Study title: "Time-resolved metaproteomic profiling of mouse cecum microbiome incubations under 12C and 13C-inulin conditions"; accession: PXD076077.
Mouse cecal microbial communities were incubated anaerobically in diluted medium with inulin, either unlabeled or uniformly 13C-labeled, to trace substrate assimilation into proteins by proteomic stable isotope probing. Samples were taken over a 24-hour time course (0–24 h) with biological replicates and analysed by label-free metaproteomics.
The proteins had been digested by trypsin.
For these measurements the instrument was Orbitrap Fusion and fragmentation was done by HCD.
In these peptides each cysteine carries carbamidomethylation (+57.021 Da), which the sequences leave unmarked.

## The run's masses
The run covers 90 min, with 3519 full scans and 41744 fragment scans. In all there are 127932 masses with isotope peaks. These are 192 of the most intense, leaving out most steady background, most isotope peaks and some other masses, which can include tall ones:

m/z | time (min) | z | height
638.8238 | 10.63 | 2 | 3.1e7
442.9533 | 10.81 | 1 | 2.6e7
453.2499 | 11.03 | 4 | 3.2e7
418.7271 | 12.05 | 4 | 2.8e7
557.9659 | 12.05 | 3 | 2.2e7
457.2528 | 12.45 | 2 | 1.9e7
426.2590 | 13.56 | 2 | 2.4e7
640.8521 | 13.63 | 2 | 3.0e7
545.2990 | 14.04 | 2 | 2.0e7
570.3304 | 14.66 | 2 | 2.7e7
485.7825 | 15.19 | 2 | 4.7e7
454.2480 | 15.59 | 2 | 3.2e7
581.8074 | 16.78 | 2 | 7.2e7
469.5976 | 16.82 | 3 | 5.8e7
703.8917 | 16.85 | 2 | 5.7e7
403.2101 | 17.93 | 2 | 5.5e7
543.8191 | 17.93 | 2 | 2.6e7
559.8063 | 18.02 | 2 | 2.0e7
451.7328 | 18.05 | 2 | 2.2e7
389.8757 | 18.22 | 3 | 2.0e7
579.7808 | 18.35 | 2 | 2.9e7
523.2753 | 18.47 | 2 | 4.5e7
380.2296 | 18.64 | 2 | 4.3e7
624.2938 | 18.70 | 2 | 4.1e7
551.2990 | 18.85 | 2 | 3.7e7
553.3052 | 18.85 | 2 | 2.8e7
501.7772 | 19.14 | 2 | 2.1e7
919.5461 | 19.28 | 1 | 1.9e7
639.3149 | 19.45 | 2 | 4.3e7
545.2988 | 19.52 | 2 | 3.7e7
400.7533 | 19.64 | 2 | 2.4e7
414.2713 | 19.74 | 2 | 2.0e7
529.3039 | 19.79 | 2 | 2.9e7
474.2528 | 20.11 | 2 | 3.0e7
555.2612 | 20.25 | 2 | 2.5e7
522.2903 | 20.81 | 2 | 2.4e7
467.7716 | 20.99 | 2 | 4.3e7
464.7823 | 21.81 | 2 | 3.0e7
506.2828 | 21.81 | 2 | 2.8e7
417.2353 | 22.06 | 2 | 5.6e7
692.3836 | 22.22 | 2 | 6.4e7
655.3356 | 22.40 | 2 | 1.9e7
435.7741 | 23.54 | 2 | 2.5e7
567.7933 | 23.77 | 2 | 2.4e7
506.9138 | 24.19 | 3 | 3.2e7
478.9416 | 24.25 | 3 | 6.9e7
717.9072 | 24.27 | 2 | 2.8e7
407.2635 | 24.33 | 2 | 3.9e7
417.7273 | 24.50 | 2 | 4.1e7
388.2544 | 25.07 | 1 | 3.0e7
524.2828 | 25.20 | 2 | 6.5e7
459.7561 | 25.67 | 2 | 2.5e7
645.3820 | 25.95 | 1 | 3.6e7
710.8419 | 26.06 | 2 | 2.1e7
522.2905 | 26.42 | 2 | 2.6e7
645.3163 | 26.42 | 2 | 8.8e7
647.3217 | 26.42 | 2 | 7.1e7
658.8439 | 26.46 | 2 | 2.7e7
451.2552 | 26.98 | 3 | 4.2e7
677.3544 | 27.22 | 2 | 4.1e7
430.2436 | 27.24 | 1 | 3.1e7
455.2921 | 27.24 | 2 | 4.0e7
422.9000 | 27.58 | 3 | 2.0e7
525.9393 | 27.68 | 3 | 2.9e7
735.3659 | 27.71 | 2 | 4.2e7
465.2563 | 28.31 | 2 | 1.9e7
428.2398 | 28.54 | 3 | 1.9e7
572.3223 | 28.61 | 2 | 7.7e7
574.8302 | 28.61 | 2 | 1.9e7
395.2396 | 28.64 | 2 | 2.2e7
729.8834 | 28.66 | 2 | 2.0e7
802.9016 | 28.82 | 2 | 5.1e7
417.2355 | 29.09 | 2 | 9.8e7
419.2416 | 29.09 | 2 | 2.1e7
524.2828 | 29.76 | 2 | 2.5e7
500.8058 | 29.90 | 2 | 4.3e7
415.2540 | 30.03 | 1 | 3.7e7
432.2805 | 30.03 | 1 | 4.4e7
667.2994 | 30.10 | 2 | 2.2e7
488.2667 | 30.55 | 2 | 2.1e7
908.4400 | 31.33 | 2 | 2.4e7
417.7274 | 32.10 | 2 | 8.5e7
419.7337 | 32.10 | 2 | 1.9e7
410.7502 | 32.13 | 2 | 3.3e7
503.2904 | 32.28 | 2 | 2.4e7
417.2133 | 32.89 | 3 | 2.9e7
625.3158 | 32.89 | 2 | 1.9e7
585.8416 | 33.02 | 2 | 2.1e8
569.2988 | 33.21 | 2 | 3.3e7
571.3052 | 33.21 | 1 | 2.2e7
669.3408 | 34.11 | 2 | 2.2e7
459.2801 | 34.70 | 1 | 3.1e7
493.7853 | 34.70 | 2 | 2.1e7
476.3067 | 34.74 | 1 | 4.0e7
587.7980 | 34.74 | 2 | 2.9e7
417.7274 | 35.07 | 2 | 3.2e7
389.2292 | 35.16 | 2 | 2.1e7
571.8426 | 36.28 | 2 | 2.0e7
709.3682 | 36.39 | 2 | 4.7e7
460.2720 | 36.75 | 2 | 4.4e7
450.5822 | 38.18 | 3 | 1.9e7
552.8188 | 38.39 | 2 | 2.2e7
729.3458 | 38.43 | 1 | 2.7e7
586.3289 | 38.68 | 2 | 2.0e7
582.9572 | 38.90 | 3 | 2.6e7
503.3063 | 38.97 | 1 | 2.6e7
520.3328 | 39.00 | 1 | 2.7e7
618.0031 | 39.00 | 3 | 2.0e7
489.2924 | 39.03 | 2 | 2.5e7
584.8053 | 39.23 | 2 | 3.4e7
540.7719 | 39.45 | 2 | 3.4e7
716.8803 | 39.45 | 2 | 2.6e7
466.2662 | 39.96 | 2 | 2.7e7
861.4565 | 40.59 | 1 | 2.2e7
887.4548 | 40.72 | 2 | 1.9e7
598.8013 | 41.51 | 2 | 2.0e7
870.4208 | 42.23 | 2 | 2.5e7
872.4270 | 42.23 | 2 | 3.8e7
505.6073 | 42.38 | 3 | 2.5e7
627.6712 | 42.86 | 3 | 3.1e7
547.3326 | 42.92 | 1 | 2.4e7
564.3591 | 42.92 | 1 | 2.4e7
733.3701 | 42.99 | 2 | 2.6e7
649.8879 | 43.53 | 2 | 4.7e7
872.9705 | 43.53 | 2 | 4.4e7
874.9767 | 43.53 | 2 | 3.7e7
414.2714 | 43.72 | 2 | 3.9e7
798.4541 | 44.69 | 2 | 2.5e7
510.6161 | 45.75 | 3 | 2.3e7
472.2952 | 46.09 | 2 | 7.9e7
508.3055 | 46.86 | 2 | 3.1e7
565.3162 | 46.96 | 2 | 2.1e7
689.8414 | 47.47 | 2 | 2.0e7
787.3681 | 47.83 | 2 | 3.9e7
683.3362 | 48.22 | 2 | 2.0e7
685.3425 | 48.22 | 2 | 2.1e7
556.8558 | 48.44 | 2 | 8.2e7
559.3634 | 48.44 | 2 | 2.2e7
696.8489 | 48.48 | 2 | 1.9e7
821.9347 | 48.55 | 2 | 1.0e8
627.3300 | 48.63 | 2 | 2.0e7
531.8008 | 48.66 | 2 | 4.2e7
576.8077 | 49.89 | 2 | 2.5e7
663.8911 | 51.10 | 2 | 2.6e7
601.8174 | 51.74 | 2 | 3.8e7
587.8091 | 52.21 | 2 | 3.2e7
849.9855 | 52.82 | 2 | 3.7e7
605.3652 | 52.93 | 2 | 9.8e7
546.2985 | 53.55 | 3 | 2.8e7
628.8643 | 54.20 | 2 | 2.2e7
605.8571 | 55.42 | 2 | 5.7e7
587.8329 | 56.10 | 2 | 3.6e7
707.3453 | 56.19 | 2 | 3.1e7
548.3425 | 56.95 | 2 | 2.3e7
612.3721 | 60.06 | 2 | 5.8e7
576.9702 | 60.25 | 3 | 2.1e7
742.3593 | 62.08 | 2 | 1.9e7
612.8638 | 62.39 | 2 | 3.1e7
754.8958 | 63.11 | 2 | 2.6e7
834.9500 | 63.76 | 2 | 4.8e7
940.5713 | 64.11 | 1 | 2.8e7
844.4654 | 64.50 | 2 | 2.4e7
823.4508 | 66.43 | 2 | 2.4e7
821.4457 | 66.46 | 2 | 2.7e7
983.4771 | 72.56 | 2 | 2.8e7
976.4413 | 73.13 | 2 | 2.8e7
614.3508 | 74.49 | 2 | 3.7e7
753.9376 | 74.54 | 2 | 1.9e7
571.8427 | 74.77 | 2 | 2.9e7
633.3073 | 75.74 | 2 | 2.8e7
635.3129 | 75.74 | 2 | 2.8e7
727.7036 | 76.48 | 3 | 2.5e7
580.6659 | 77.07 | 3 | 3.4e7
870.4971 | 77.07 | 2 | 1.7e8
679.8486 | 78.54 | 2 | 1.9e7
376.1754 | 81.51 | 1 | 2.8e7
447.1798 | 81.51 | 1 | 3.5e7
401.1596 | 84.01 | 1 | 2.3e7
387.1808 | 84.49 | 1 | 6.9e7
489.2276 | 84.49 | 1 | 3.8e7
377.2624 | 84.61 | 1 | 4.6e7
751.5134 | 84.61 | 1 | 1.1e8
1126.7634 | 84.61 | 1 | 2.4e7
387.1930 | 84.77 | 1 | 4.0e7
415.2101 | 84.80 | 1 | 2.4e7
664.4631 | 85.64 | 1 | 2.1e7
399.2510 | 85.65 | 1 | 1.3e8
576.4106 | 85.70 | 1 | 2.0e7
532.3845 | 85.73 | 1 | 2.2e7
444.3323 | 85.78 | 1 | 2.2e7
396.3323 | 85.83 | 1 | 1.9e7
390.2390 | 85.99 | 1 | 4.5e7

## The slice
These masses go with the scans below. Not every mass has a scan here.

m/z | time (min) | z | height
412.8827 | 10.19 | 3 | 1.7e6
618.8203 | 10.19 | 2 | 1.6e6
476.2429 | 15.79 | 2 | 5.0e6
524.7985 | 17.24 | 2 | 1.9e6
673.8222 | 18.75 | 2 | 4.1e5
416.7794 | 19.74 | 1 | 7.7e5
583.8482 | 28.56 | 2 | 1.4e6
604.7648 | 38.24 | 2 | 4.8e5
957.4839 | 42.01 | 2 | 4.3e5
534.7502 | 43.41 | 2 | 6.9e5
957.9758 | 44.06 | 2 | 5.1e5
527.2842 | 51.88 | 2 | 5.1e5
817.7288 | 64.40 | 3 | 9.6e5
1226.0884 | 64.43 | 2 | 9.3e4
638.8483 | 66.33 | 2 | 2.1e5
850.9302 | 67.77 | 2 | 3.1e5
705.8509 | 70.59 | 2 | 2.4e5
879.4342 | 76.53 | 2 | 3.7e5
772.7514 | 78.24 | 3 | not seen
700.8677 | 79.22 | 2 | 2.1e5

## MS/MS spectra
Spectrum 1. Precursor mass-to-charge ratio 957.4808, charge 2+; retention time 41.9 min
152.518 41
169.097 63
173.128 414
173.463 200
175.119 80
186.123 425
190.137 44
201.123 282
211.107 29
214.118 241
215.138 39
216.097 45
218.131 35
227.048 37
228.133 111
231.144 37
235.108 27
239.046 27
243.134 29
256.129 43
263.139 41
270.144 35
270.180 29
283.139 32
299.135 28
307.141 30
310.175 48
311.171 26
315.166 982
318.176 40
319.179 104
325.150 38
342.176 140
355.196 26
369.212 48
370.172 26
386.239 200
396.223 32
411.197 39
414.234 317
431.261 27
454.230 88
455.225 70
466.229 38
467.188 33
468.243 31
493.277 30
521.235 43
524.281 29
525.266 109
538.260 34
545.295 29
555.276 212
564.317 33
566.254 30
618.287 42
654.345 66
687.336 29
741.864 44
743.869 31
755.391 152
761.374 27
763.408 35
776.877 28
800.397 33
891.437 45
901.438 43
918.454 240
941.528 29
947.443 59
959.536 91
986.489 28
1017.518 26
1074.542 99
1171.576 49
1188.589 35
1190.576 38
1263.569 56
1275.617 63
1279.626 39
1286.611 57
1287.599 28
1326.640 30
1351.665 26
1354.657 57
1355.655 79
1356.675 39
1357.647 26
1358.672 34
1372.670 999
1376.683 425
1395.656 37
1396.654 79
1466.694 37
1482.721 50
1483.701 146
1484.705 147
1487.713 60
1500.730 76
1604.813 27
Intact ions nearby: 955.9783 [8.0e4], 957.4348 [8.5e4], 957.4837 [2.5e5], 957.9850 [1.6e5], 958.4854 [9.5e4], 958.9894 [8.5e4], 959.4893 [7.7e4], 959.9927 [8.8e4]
Fragment assignments:
| m/z | ion |
|---|---|
| 310.175 | y(2) |
| 454.230 | y(4) |
| 555.276 | y(5) |
| 654.345 | y(6) |
| 755.391 | y(7) |
| 918.454 | y(8) |
| 1017.518 | y(9) |
| 1074.542 | y(10) |
| 1188.589 | y(11) |
| 1275.617 | y(12) |
| 1372.670 | y(13) |
| 1500.730 | y(14) |
| 800.397 | y(15)(2+) |
| 201.123 | b(2) |
| 315.166 | b(3) |
| 414.234 | b(4) |
| 1354.657 | y(13)-H2O |
| 1355.655 | y(13)-NH3 |
| 1482.721 | y(14)-H2O |
| 1483.701 | y(14)-NH3 |
| 741.864 | y(14)-H2O(2+) |
| 396.223 | b(4)-H2O |
| 524.281 | b(5)-H2O |
| 525.266 | b(5)-NH3 |
| 173.128 | a(2) |
| 386.239 | a(4) |
| 186.123 | int NV-CO |
| 214.118 | int NV |
| 228.133 | int IN |
| 263.139 | int VY |
| 299.135 | int PSN |
| 342.176 | int NVQ |
| 455.225 | int PSNGV |
| 618.287 | int PSNGVY |
| 1484.705 | y(14)-NH3 M+1 |
Sequence: SINVQPSNGVYTVTGSYK
Certainty: 99%

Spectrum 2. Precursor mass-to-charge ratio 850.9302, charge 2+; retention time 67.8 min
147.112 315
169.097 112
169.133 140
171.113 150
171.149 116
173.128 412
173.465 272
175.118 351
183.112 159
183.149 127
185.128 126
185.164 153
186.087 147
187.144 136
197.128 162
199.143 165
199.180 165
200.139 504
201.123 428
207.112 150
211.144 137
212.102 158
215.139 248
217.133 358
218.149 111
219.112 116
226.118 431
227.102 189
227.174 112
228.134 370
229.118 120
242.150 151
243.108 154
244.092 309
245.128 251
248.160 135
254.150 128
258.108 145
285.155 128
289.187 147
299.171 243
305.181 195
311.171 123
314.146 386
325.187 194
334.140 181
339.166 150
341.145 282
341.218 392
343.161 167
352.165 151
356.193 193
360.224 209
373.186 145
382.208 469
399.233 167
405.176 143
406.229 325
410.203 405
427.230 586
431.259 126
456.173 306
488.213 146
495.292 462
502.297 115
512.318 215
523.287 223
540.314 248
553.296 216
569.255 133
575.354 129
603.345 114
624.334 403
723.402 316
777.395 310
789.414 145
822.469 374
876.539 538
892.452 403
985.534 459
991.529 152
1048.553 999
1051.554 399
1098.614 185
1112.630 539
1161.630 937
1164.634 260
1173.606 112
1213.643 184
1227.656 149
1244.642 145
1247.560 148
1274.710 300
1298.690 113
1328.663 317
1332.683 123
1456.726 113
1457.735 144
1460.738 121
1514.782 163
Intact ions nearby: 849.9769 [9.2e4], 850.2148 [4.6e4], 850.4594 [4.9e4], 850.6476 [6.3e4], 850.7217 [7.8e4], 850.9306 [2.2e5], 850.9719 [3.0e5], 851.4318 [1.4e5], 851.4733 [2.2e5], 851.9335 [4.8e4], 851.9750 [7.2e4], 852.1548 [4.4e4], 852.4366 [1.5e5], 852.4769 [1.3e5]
Fragment assignments:
| m/z | ion |
|---|---|
| 147.112 | y(1) |
| 248.160 | y(2) |
| 305.181 | y(3) |
| 406.229 | y(4) |
| 553.296 | y(5) |
| 624.334 | y(6) |
| 723.402 | y(7) |
| 822.469 | y(8) |
| 985.534 | y(9) |
| 1098.614 | y(10) |
| 1213.643 | y(11) |
| 1328.663 | y(12) |
| 1456.726 | y(13) |
| 777.395 | y(14)(2+) |
| 245.128 | b(2) |
| 373.186 | b(3) |
| 488.213 | b(4) |
| 217.133 | a(2) |
| 1457.735 | y(13) M+1 |
Sequence: FPQDDLYVVAFTGTK
Certainty: 99%
Probably co-isolated: LGANAILGVSMATAAAAAK, charge 2, m/z 850.97; its peaks: b(2) 171.113, y(2) 218.149, b(3) 242.150, y(3) 289.187, b(4) 356.193, y(4) 360.224, b(5) 427.230, y(5) 431.259, y(6) 502.297, b(6) 540.314, y(7) 603.345, y(10) 892.452, y(13) 1161.630, y(14) 1274.710

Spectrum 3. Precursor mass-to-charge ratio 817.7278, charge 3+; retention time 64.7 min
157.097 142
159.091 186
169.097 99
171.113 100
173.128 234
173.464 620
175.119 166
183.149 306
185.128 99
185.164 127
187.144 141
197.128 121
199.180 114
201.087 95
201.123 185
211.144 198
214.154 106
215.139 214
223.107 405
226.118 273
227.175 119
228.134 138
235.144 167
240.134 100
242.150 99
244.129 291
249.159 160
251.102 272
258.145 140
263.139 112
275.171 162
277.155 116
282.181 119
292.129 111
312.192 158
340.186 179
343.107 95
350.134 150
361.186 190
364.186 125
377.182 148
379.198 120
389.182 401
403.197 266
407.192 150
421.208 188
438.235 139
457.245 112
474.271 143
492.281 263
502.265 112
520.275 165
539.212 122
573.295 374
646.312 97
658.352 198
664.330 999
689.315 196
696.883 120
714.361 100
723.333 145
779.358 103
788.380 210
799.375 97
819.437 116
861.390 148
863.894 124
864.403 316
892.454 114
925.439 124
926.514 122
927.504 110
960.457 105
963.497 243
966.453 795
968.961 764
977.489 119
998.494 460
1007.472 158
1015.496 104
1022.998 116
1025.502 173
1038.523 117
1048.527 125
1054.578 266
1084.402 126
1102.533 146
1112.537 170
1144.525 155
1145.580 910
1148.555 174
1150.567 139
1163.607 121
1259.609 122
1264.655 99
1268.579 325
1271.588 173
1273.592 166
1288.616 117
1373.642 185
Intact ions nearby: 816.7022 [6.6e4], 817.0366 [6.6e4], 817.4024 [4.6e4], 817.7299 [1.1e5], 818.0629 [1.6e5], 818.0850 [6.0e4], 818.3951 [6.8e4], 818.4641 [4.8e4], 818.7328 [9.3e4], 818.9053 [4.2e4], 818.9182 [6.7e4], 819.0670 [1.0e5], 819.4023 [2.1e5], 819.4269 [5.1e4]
Fragment assignments:
| m/z | ion |
|---|---|
| 275.171 | y(2) |
| 438.235 | y(3) |
| 664.330 | y(5) |
| 779.358 | y(6) |
| 1007.472 | y(8) |
| 1144.525 | y(9) |
| 861.390 | y(14)(2+) |
| 966.453 | y(16)(2+) |
| 1022.998 | y(17)(2+) |
| 157.097 | b(2) |
| 244.129 | b(3) |
| 407.192 | b(4) |
| 520.275 | b(5) |
| 258.145 | y(2)-NH3 |
| 421.208 | y(3)-NH3 |
| 226.118 | b(3)-H2O |
| 389.182 | b(4)-H2O |
| 502.265 | b(5)-H2O |
| 379.198 | a(4) |
| 492.281 | a(5) |
| 340.186 | int PIE |
| 350.134 | int EGY |
| 364.186 | int SYL |
| 689.315 | int PIEGYE |
Sequence: GVSYLPIEGYEVHLDDPEYQK
Certainty: 99%

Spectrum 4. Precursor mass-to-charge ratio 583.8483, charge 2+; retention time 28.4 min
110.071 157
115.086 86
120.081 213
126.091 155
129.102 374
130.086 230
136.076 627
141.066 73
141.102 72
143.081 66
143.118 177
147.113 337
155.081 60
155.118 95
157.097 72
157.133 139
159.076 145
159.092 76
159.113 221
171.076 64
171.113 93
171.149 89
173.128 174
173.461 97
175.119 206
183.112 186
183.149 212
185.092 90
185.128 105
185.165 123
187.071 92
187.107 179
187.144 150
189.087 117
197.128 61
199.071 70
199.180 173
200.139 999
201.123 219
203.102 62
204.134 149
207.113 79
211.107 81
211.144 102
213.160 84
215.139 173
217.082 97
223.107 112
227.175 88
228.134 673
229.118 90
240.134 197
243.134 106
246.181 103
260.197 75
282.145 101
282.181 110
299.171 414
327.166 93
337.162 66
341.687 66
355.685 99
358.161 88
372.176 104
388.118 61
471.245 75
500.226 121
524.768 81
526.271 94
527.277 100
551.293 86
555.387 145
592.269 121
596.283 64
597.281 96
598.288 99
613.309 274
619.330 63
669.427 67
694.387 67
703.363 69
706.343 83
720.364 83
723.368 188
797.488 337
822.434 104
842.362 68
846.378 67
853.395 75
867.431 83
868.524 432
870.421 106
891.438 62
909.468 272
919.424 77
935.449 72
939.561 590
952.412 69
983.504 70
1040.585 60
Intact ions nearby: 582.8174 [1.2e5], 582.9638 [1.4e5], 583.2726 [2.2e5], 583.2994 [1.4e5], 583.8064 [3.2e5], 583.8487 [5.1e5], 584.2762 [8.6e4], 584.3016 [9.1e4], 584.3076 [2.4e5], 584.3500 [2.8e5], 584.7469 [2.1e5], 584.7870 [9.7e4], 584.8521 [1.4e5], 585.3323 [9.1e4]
Fragment assignments:
| m/z | ion |
|---|---|
| 147.113 | y(1) |
| 246.181 | y(2) |
| 555.387 | y(5) |
| 669.427 | y(6) |
| 797.488 | y(8) |
| 868.524 | y(9) |
| 939.561 | y(10) |
| 228.134 | b(2) |
| 299.171 | b(3) |
| 129.102 | y(1)-H2O |
| 130.086 | y(1)-NH3 |
| 211.107 | b(2)-NH3 |
| 282.145 | b(3)-NH3 |
| 200.139 | a(2) |
Sequence: NLAAGANPIVVK
Certainty: 99%

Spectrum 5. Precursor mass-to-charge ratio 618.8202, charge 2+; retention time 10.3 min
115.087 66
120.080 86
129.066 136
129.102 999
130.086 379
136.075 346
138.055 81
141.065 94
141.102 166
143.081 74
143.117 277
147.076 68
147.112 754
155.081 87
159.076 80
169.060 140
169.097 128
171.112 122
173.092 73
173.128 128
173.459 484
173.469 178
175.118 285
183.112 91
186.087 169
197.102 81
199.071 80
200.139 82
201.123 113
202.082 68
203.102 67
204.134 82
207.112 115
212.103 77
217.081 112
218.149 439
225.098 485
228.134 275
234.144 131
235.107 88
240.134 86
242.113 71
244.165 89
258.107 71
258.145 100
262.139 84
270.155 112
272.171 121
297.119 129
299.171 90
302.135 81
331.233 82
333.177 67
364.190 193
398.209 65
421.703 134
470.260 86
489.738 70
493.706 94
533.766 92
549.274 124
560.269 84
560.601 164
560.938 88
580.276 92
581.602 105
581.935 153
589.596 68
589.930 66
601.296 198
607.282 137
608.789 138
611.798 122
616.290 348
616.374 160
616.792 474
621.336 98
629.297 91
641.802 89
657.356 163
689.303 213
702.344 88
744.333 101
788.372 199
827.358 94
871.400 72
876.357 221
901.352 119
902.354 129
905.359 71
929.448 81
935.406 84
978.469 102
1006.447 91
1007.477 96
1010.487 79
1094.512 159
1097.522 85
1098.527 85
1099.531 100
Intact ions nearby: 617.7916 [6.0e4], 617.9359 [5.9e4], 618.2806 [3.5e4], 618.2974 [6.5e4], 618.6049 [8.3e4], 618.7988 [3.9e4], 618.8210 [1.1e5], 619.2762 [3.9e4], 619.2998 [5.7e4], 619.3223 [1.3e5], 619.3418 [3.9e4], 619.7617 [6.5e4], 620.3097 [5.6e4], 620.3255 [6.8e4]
Fragment assignments:
| m/z | ion |
|---|---|
| 147.112 | y(1) |
| 657.356 | y(6) |
| 533.766 | y(11)(2+) |
| 171.112 | b(2) |
| 228.134 | b(3) |
| 299.171 | b(4) |
| 129.102 | y(1)-H2O |
| 130.086 | y(1)-NH3 |
| 258.145 | y(2)-NH3 |
| 788.372 | b(9)-H2O |
| 143.117 | a(2) |
| 200.139 | a(3) |
Sequence: GLGAGSHPEVGQK
Certainty: 90%

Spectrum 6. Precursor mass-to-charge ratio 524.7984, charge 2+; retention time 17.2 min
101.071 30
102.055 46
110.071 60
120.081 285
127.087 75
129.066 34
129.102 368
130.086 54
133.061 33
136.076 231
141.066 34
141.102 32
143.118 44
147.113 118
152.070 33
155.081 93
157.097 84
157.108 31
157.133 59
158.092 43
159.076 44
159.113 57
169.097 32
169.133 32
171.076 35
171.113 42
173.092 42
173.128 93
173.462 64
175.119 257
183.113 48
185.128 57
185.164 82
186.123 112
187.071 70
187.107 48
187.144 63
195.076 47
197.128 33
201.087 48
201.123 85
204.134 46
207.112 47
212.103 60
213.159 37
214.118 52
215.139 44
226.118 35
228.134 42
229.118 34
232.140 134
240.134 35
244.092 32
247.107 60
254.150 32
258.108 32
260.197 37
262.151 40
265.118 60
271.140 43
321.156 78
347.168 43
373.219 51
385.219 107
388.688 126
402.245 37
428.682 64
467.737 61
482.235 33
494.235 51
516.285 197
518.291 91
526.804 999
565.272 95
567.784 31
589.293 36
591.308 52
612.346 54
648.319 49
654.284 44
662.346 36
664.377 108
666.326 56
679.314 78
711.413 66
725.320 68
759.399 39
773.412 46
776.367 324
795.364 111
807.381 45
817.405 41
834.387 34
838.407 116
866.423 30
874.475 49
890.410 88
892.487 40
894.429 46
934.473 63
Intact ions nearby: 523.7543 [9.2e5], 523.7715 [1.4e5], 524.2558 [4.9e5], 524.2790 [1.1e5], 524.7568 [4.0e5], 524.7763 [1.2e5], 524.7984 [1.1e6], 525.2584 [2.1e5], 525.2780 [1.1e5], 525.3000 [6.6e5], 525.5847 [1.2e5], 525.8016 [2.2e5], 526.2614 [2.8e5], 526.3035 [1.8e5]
Fragment assignments:
| m/z | ion |
|---|---|
| 175.119 | y(1) |
| 664.377 | y(5) |
| 892.487 | y(7) |
| 385.219 | b(3) |
| 612.346 | b(5) |
| 711.413 | b(6) |
| 874.475 | b(7) |
| 157.108 | y(1)-H2O |
| 158.092 | y(1)-NH3 |
| 321.156 | y(2)-NH3 |
| 482.235 | b(4)-NH3 |
| 516.285 | parent-NH3(2+) |
| 136.076 | imm(Y) |
Sequence: RLDNIVYR
Certainty: 90%
Competing matches: RLDNLVYR (5%)
Leucine and isoleucine cannot be told apart here.

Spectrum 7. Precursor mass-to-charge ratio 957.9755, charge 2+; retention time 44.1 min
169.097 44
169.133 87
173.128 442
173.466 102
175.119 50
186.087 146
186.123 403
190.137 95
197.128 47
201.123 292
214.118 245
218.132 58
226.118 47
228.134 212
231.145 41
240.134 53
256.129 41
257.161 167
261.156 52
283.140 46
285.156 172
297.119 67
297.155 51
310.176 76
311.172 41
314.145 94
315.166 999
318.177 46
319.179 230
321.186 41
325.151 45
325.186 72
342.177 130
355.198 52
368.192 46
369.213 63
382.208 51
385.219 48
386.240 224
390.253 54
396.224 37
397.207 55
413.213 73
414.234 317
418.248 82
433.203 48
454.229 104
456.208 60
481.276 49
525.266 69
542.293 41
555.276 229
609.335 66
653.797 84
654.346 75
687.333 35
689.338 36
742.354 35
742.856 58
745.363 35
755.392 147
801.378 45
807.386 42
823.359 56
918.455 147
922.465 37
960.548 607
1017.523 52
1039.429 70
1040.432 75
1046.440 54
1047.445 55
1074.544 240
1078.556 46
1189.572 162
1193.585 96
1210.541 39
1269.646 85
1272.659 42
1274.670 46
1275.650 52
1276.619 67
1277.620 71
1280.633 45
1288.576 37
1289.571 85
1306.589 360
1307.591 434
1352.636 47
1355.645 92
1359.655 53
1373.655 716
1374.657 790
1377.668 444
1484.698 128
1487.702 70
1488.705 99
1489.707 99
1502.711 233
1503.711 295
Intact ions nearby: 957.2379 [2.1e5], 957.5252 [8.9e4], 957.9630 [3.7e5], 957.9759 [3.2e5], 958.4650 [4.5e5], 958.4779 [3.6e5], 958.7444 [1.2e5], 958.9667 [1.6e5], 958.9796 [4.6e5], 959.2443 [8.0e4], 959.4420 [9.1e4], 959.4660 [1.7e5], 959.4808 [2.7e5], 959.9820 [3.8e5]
Relative to scan 1, the neutral mass is about 0.99 Da heavier. The peaks in common include that scan's y(2), y(4), y(5), y(6), y(7), y(8), y(9) and y(10). Shifted by that mass: scan 1's y(11) to 1189.572, y(13) to 1373.655.
Fragment assignments:
| m/z | ion |
|---|---|
| 310.176 | y(2) |
| 397.207 | y(3) |
| 454.229 | y(4) |
| 555.276 | y(5) |
| 654.346 | y(6) |
| 755.392 | y(7) |
| 918.455 | y(8) |
| 1017.523 | y(9) |
| 1074.544 | y(10) |
| 1189.572 | y(11) |
| 1373.655 | y(13) |
| 687.333 | y(13)(2+) |
| 201.123 | b(2) |
| 315.166 | b(3) |
| 414.234 | b(4) |
| 542.293 | b(5) |
| 1355.645 | y(13)-H2O |
| 1484.698 | y(14)-NH3 |
| 742.354 | y(14)-H2O(2+) |
| 297.155 | b(3)-H2O |
| 396.224 | b(4)-H2O |
| 525.266 | b(5)-NH3 |
| 173.128 | a(2) |
| 386.240 | a(4) |
| 325.186 | int VQP |
| 342.177 | int NVQ |
| 456.208 | int PSN(deam)GV |
| 742.856 | y(14)-H2O(2+) M+1 |
| 1374.657 | y(13) M+1 |
Sequence: SINVQPSN(deam)GVYTVTGSYK
Certainty: 99%

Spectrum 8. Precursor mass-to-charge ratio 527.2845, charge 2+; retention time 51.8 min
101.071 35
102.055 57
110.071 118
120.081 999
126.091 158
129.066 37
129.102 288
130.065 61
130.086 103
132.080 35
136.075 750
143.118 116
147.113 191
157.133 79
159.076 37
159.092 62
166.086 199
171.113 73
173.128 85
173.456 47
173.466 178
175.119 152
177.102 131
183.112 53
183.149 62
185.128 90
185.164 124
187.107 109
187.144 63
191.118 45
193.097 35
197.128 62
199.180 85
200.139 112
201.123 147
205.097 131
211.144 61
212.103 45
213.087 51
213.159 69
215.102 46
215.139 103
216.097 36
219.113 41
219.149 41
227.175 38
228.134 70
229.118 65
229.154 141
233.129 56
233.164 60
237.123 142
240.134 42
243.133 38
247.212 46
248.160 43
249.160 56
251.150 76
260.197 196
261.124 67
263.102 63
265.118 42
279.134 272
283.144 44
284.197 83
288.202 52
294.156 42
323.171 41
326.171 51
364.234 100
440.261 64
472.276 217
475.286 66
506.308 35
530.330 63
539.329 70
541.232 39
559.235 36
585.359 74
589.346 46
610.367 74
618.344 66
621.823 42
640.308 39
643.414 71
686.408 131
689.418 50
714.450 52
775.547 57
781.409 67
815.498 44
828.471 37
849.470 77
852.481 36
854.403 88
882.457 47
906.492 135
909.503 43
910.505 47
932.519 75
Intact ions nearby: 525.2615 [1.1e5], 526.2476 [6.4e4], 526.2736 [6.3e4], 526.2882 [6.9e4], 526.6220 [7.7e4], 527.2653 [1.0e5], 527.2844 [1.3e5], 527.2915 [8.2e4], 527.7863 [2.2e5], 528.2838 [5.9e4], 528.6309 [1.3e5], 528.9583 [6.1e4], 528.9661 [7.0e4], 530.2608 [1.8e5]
Fragment assignments:
| m/z | ion |
|---|---|
| 147.113 | y(1) |
| 260.197 | y(2) |
| 472.276 | y(4) |
| 585.359 | y(5) |
| 686.408 | y(6) |
| 849.470 | y(7) |
| 906.492 | y(8) |
| 205.097 | b(2) |
| 129.102 | y(1)-H2O |
| 130.086 | y(1)-NH3 |
| 177.102 | a(2) |
| 326.171 | int LPD |
| 120.081 | imm(F) |
| 136.075 | imm(Y) |
Sequence: FGYTLPDLK
Certainty: 99%

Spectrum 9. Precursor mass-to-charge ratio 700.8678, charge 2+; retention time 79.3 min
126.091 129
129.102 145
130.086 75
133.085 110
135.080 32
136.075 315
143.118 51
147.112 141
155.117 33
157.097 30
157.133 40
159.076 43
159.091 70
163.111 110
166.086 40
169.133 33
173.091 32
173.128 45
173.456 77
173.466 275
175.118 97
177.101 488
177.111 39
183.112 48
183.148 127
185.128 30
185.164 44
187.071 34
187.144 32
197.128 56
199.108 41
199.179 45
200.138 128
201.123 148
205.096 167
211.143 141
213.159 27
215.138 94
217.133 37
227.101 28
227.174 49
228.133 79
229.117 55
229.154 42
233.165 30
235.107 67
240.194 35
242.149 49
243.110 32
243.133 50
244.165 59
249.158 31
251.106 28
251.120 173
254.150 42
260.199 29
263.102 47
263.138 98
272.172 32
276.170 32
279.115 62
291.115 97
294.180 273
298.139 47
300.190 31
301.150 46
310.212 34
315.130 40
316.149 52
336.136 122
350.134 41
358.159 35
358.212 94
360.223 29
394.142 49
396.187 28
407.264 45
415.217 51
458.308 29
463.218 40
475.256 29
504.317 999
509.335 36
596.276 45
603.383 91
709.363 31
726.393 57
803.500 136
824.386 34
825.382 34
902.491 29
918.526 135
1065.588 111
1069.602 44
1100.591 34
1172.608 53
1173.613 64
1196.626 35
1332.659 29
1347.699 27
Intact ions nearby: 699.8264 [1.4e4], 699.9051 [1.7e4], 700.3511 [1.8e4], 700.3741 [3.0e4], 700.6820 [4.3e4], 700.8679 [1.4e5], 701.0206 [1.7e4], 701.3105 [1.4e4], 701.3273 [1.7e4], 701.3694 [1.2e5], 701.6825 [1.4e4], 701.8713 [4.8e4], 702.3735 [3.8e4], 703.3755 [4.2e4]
Fragment assignments:
| m/z | ion |
|---|---|
| 147.112 | y(1) |
| 294.180 | y(2) |
| 407.264 | y(3) |
| 504.317 | y(4) |
| 603.383 | y(5) |
| 803.500 | y(7) |
| 918.526 | y(8) |
| 1065.588 | y(9) |
| 1196.626 | y(10) |
| 205.096 | b(2) |
| 336.136 | b(3) |
| 129.102 | y(1)-H2O |
| 130.086 | y(1)-NH3 |
| 276.170 | y(2)-H2O |
| 177.101 | a(2) |
| 298.139 | int DSL-H2O |
| 300.190 | int SLV |
| 310.212 | int LVP |
| 316.149 | int DSL |
| 350.134 | int FDS |
| 358.212 | int PLF |
| 394.142 | int MFD |
| 415.217 | int DSLV |
| 463.218 | int FDSL |
Sequence: GFMFDSLVPLFK
Certainty: 99%

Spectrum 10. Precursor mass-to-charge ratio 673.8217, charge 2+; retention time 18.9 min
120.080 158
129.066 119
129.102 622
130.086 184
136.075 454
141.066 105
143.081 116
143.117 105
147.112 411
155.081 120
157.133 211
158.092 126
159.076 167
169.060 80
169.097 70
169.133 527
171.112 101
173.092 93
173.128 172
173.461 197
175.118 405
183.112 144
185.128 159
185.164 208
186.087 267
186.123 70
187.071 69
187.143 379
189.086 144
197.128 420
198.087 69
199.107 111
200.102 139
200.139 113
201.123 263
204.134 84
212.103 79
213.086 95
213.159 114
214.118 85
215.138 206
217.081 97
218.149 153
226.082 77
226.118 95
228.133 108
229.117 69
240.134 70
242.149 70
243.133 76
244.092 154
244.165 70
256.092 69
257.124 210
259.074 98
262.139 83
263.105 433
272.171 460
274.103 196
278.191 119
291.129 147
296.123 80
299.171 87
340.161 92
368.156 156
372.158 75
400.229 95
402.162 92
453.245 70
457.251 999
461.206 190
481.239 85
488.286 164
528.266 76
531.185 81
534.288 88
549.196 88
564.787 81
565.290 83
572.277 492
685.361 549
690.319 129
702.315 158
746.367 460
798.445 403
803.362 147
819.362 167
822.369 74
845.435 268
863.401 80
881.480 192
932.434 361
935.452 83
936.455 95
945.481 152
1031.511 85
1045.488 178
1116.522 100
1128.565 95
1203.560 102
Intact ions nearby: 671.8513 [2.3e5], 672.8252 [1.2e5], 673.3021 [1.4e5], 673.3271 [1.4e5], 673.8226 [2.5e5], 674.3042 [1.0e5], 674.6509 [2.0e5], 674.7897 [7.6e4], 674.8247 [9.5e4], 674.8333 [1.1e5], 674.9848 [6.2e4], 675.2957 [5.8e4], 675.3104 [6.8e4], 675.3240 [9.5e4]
Fragment assignments:
| m/z | ion |
|---|---|
| 175.118 | y(1) |
| 400.229 | y(3) |
| 457.251 | y(4) |
| 572.277 | y(5) |
| 685.361 | y(6) |
| 798.445 | y(7) |
| 945.481 | y(8) |
| 159.076 | b(2) |
| 274.103 | b(3) |
| 402.162 | b(4) |
| 549.196 | b(5) |
| 158.092 | y(1)-NH3 |
| 881.480 | y(8)-CH4SO |
| 528.266 | y(9)-H2O(2+) |
| 141.066 | b(2)-H2O |
| 256.092 | b(3)-H2O |
| 531.185 | b(5)-H2O |
Sequence: TGDQM(ox)ILDGPQR
Certainty: 99%

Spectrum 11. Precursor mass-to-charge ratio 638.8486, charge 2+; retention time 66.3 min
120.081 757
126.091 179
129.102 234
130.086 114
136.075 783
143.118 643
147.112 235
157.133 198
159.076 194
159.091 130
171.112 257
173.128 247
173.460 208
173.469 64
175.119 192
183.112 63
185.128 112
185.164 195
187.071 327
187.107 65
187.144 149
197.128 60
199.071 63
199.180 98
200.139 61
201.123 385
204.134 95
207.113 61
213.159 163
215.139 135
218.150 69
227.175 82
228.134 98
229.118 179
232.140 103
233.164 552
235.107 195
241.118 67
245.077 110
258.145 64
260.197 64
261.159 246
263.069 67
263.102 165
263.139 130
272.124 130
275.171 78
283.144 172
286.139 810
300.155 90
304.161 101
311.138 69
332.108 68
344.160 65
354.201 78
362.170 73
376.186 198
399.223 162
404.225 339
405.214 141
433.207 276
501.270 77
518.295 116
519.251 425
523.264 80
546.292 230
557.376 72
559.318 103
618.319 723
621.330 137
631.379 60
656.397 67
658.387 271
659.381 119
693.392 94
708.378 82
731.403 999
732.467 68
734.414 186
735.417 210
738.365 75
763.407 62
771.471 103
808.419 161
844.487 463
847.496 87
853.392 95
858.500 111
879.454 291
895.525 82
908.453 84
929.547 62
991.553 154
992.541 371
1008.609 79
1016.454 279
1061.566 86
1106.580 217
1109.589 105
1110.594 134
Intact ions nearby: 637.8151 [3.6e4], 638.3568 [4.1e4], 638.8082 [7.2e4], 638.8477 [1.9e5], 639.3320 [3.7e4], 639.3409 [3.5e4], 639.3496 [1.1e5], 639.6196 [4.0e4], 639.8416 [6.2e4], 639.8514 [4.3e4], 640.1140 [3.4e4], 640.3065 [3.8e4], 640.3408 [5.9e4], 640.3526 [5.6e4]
Fragment assignments:
| m/z | ion |
|---|---|
| 175.119 | y(1) |
| 232.140 | y(2) |
| 404.225 | y(4) |
| 519.251 | y(5) |
| 618.319 | y(6) |
| 731.403 | y(7) |
| 844.487 | y(8) |
| 991.553 | y(9) |
| 1106.580 | y(10) |
| 171.112 | b(2) |
| 286.139 | b(3) |
| 433.207 | b(4) |
| 546.292 | b(5) |
| 659.381 | b(6) |
| 143.118 | a(2) |
| 258.145 | a(3) |
| 405.214 | a(4) |
| 518.295 | a(5) |
| 631.379 | a(6) |
| 376.186 | int IDF |
| 120.081 | imm(F) |
Sequence: GIDFLLVDTAGR
Certainty: 99%

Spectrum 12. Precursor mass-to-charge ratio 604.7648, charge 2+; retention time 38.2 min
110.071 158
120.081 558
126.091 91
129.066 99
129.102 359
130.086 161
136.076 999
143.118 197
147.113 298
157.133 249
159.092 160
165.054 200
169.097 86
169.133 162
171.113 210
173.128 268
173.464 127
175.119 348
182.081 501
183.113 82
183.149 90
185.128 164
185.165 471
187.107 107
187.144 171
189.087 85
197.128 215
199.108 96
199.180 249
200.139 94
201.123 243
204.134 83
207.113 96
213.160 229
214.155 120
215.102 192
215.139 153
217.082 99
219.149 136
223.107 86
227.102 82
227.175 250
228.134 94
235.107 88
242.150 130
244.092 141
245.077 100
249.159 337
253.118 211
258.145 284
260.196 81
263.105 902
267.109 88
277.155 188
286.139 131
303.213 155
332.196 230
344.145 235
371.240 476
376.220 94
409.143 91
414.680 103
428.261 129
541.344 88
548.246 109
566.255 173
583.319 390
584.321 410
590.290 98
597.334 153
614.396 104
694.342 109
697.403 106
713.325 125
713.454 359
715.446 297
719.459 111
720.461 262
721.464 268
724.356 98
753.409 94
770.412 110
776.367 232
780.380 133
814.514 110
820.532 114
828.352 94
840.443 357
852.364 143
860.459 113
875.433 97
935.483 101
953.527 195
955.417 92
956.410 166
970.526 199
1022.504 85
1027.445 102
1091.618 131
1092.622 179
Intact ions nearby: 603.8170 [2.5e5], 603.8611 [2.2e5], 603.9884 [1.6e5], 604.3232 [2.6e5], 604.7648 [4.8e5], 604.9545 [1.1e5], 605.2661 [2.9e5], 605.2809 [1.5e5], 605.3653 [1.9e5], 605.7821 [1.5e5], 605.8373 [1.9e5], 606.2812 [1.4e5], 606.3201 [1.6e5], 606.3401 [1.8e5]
Fragment assignments:
| m/z | ion |
|---|---|
| 182.081 | y(1) |
| 253.118 | y(2) |
| 267.109 | b(2) |
| 566.255 | b(5) |
| 713.325 | b(6) |
| 828.352 | b(7) |
| 414.680 | b(7)(2+) |
| 956.410 | b(8) |
| 1027.445 | b(9) |
| 235.107 | y(2)-H2O |
| 548.246 | b(5)-H2O |
| 110.071 | imm(H) |
| 120.081 | imm(F) |
| 136.076 | imm(Y) |
Sequence: EHGLEFDQAY
Certainty: 80%

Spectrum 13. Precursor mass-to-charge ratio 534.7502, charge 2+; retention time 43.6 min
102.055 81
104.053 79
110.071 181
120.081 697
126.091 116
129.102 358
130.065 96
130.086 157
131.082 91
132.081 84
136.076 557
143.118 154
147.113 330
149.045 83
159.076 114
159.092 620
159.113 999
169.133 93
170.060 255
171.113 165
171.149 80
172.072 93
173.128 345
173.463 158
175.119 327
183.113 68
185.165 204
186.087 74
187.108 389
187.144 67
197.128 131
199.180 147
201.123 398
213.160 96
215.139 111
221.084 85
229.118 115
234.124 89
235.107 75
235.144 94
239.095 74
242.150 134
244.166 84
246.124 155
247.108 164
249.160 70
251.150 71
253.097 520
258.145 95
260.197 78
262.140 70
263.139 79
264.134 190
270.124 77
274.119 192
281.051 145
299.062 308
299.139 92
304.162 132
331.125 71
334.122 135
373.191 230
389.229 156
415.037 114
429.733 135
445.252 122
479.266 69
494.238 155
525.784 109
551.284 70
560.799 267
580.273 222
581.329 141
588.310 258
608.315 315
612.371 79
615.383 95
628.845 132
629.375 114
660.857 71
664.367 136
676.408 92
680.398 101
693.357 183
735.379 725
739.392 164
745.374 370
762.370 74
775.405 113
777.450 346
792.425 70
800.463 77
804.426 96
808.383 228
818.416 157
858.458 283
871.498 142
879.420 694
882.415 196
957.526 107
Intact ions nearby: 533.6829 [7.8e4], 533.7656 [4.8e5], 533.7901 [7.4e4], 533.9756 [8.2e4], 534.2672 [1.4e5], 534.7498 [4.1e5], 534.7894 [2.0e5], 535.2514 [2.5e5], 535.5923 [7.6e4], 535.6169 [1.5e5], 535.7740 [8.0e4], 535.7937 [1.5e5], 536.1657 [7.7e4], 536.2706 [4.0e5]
Fragment assignments:
| m/z | ion |
|---|---|
| 175.119 | y(1) |
| 304.162 | y(2) |
| 588.310 | y(5) |
| 735.379 | y(6) |
| 882.415 | y(7) |
| 334.122 | b(2) |
| 818.416 | y(7)-CH4SO |
| 270.124 | b(2)-CH4SO |
| 102.055 | imm(E) |
| 104.053 | imm(M) |
| 120.081 | imm(F) |
| 159.092 | imm(W) |
Sequence: WM(ox)FGLNER
Certainty: 99%

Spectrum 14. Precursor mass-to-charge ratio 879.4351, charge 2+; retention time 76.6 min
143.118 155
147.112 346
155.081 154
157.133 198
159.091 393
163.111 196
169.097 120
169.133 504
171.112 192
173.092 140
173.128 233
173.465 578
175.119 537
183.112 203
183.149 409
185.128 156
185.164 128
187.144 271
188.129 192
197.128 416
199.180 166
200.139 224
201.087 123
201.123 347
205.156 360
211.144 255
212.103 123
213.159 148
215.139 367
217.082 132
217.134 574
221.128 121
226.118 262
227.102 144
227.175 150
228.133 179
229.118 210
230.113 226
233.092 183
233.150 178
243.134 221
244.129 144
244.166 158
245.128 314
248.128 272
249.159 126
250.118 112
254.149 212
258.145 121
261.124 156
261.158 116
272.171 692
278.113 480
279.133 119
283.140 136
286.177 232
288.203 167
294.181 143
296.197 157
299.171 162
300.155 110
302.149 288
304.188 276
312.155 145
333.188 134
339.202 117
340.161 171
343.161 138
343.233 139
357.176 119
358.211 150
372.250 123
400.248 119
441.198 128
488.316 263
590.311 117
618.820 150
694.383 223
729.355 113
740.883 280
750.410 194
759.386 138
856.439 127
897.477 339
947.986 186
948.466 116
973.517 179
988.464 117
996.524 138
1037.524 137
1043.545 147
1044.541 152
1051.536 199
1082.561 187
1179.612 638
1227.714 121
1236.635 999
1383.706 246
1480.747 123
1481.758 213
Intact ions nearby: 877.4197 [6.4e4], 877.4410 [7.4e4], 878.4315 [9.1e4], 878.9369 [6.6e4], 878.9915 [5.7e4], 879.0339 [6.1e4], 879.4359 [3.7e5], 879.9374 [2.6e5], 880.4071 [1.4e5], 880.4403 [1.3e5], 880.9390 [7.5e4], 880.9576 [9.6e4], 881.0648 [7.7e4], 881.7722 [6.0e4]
Fragment assignments:
| m/z | ion |
|---|---|
| 175.119 | y(1) |
| 288.203 | y(2) |
| 488.316 | y(4) |
| 750.410 | y(6) |
| 897.477 | y(7) |
| 1082.561 | y(9) |
| 1179.612 | y(10) |
| 590.311 | y(10)(2+) |
| 1236.635 | y(11) |
| 618.820 | y(11)(2+) |
| 1383.706 | y(12) |
| 1480.747 | y(13) |
| 740.883 | y(13)(2+) |
| 278.113 | b(2) |
| 358.211 | y(3)-NH3 |
| 250.118 | a(2) |
| 212.103 | int GPG |
| 283.140 | int PGQ |
| 302.149 | int PFG |
| 340.161 | int GPGQ |
| 1481.758 | y(13) M+1 |
Sequence: YNPFGPGQFFDLSIR
Certainty: 99%

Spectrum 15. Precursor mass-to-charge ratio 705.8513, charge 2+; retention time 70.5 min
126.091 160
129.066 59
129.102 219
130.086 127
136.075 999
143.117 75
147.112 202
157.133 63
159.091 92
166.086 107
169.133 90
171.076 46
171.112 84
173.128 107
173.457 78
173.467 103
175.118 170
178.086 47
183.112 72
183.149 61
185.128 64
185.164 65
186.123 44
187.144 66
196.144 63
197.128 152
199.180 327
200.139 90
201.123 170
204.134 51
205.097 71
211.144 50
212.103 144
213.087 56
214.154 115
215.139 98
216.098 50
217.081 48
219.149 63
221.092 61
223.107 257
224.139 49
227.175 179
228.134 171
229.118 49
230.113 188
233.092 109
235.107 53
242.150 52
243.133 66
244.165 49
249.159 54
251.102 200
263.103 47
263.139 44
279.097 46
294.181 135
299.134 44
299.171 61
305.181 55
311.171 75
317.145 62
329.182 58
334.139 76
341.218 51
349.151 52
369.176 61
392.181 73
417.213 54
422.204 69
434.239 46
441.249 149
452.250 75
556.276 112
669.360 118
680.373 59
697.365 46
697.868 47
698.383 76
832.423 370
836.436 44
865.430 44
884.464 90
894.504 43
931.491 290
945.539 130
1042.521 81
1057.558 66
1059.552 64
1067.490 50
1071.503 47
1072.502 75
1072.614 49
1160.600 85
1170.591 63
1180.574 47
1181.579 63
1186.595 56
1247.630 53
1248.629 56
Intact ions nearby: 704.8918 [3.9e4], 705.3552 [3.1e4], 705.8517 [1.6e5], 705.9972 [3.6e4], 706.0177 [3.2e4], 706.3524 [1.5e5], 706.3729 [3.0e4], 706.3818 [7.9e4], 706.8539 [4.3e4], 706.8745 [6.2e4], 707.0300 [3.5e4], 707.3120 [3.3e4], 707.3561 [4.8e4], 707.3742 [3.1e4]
Fragment assignments:
| m/z | ion |
|---|---|
| 147.112 | y(1) |
| 294.181 | y(2) |
| 441.249 | y(3) |
| 556.276 | y(4) |
| 669.360 | y(5) |
| 832.423 | y(6) |
| 931.491 | y(7) |
| 1059.552 | y(8) |
| 1160.600 | y(9) |
| 1247.630 | y(10) |
| 251.102 | b(2) |
| 129.102 | y(1)-H2O |
| 130.086 | y(1)-NH3 |
| 1042.521 | y(8)-NH3 |
| 233.092 | b(2)-H2O |
| 334.139 | b(3)-H2O |
| 223.107 | a(2) |
| 299.134 | int STQ-H2O |
| 311.171 | int TQV-H2O |
| 317.145 | int STQ |
| 329.182 | int TQV |
| 392.181 | int YLD |
| 136.075 | imm(Y) |
| 1248.629 | y(10) M+1 |
Sequence: YSTQVYLDFFK
Certainty: 99%

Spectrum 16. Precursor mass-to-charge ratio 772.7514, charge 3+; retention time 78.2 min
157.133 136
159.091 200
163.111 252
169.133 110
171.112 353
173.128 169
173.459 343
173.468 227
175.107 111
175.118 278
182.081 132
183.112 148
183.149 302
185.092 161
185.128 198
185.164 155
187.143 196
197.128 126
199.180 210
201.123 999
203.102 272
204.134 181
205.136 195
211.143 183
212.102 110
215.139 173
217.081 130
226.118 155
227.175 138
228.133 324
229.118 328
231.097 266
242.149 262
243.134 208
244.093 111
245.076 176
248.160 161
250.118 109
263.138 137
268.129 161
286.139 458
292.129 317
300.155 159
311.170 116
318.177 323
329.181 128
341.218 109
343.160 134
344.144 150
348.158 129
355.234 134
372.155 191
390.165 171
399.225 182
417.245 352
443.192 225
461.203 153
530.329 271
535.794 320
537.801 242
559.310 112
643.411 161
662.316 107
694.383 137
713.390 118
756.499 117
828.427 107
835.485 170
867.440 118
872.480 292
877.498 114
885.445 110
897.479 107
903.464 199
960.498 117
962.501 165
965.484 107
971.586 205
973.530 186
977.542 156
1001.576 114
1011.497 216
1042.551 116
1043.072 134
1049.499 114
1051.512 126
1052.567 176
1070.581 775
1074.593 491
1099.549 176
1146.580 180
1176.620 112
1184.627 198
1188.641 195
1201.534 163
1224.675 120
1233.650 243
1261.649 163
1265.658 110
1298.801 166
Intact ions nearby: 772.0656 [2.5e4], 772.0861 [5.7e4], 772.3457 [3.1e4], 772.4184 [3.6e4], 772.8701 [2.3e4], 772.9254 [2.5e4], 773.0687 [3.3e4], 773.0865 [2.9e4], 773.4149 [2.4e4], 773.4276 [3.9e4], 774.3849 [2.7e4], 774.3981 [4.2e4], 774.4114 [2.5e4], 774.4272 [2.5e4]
Fragment assignments:
| m/z | ion |
|---|---|
| 204.134 | y(2) |
| 318.177 | y(3) |
| 417.245 | y(4) |
| 530.329 | y(5) |
| 643.411 | y(6) |
| 872.480 | y(9) |
| 973.530 | y(10) |
| 1070.581 | y(11) |
| 535.794 | y(11)(2+) |
| 203.102 | b(2) |
| 662.316 | b(6) |
| 903.464 | b(9) |
| 1052.567 | y(11)-H2O |
| 185.092 | b(2)-H2O |
| 286.139 | b(3)-H2O |
| 399.225 | b(4)-H2O |
| 828.427 | b(8)-H2O |
| 885.445 | b(9)-H2O |
| 175.107 | a(2) |
| 242.149 | int IAG |
| 311.170 | int TLN-H2O |
| 329.181 | int TLN |
| 343.160 | int GGDI |
| 355.234 | int IAGL |
Sequence: TTTLNMIAGLLN(deam)PTGGDIIVNGK isolated at M+2
Certainty: 85%

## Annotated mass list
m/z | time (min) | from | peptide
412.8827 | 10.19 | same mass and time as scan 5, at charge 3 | GLGAGSHPEVGQK
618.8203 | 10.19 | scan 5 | GLGAGSHPEVGQK
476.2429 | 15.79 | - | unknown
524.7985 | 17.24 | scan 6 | RLDNIVYR
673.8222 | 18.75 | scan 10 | TGDQM(ox)ILDGPQR
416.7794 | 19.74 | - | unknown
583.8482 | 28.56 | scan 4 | NLAAGANPIVVK
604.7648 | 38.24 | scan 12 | EHGLEFDQAY (uncertain)
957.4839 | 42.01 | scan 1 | SINVQPSNGVYTVTGSYK
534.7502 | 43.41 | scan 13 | WM(ox)FGLNER
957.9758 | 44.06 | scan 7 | SINVQPSN(deam)GVYTVTGSYK
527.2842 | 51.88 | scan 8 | FGYTLPDLK
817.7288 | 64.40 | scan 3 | GVSYLPIEGYEVHLDDPEYQK
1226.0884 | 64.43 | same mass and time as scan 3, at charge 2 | GVSYLPIEGYEVHLDDPEYQK
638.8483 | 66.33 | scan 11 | GIDFLLVDTAGR
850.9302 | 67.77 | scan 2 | FPQDDLYVVAFTGTK
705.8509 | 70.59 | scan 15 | YSTQVYLDFFK
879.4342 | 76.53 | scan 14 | YNPFGPGQFFDLSIR
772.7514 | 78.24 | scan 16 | TTTLNMIAGLLN(deam)PTGGDIIVNGK isolated at M+2
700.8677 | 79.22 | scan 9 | GFMFDSLVPLFK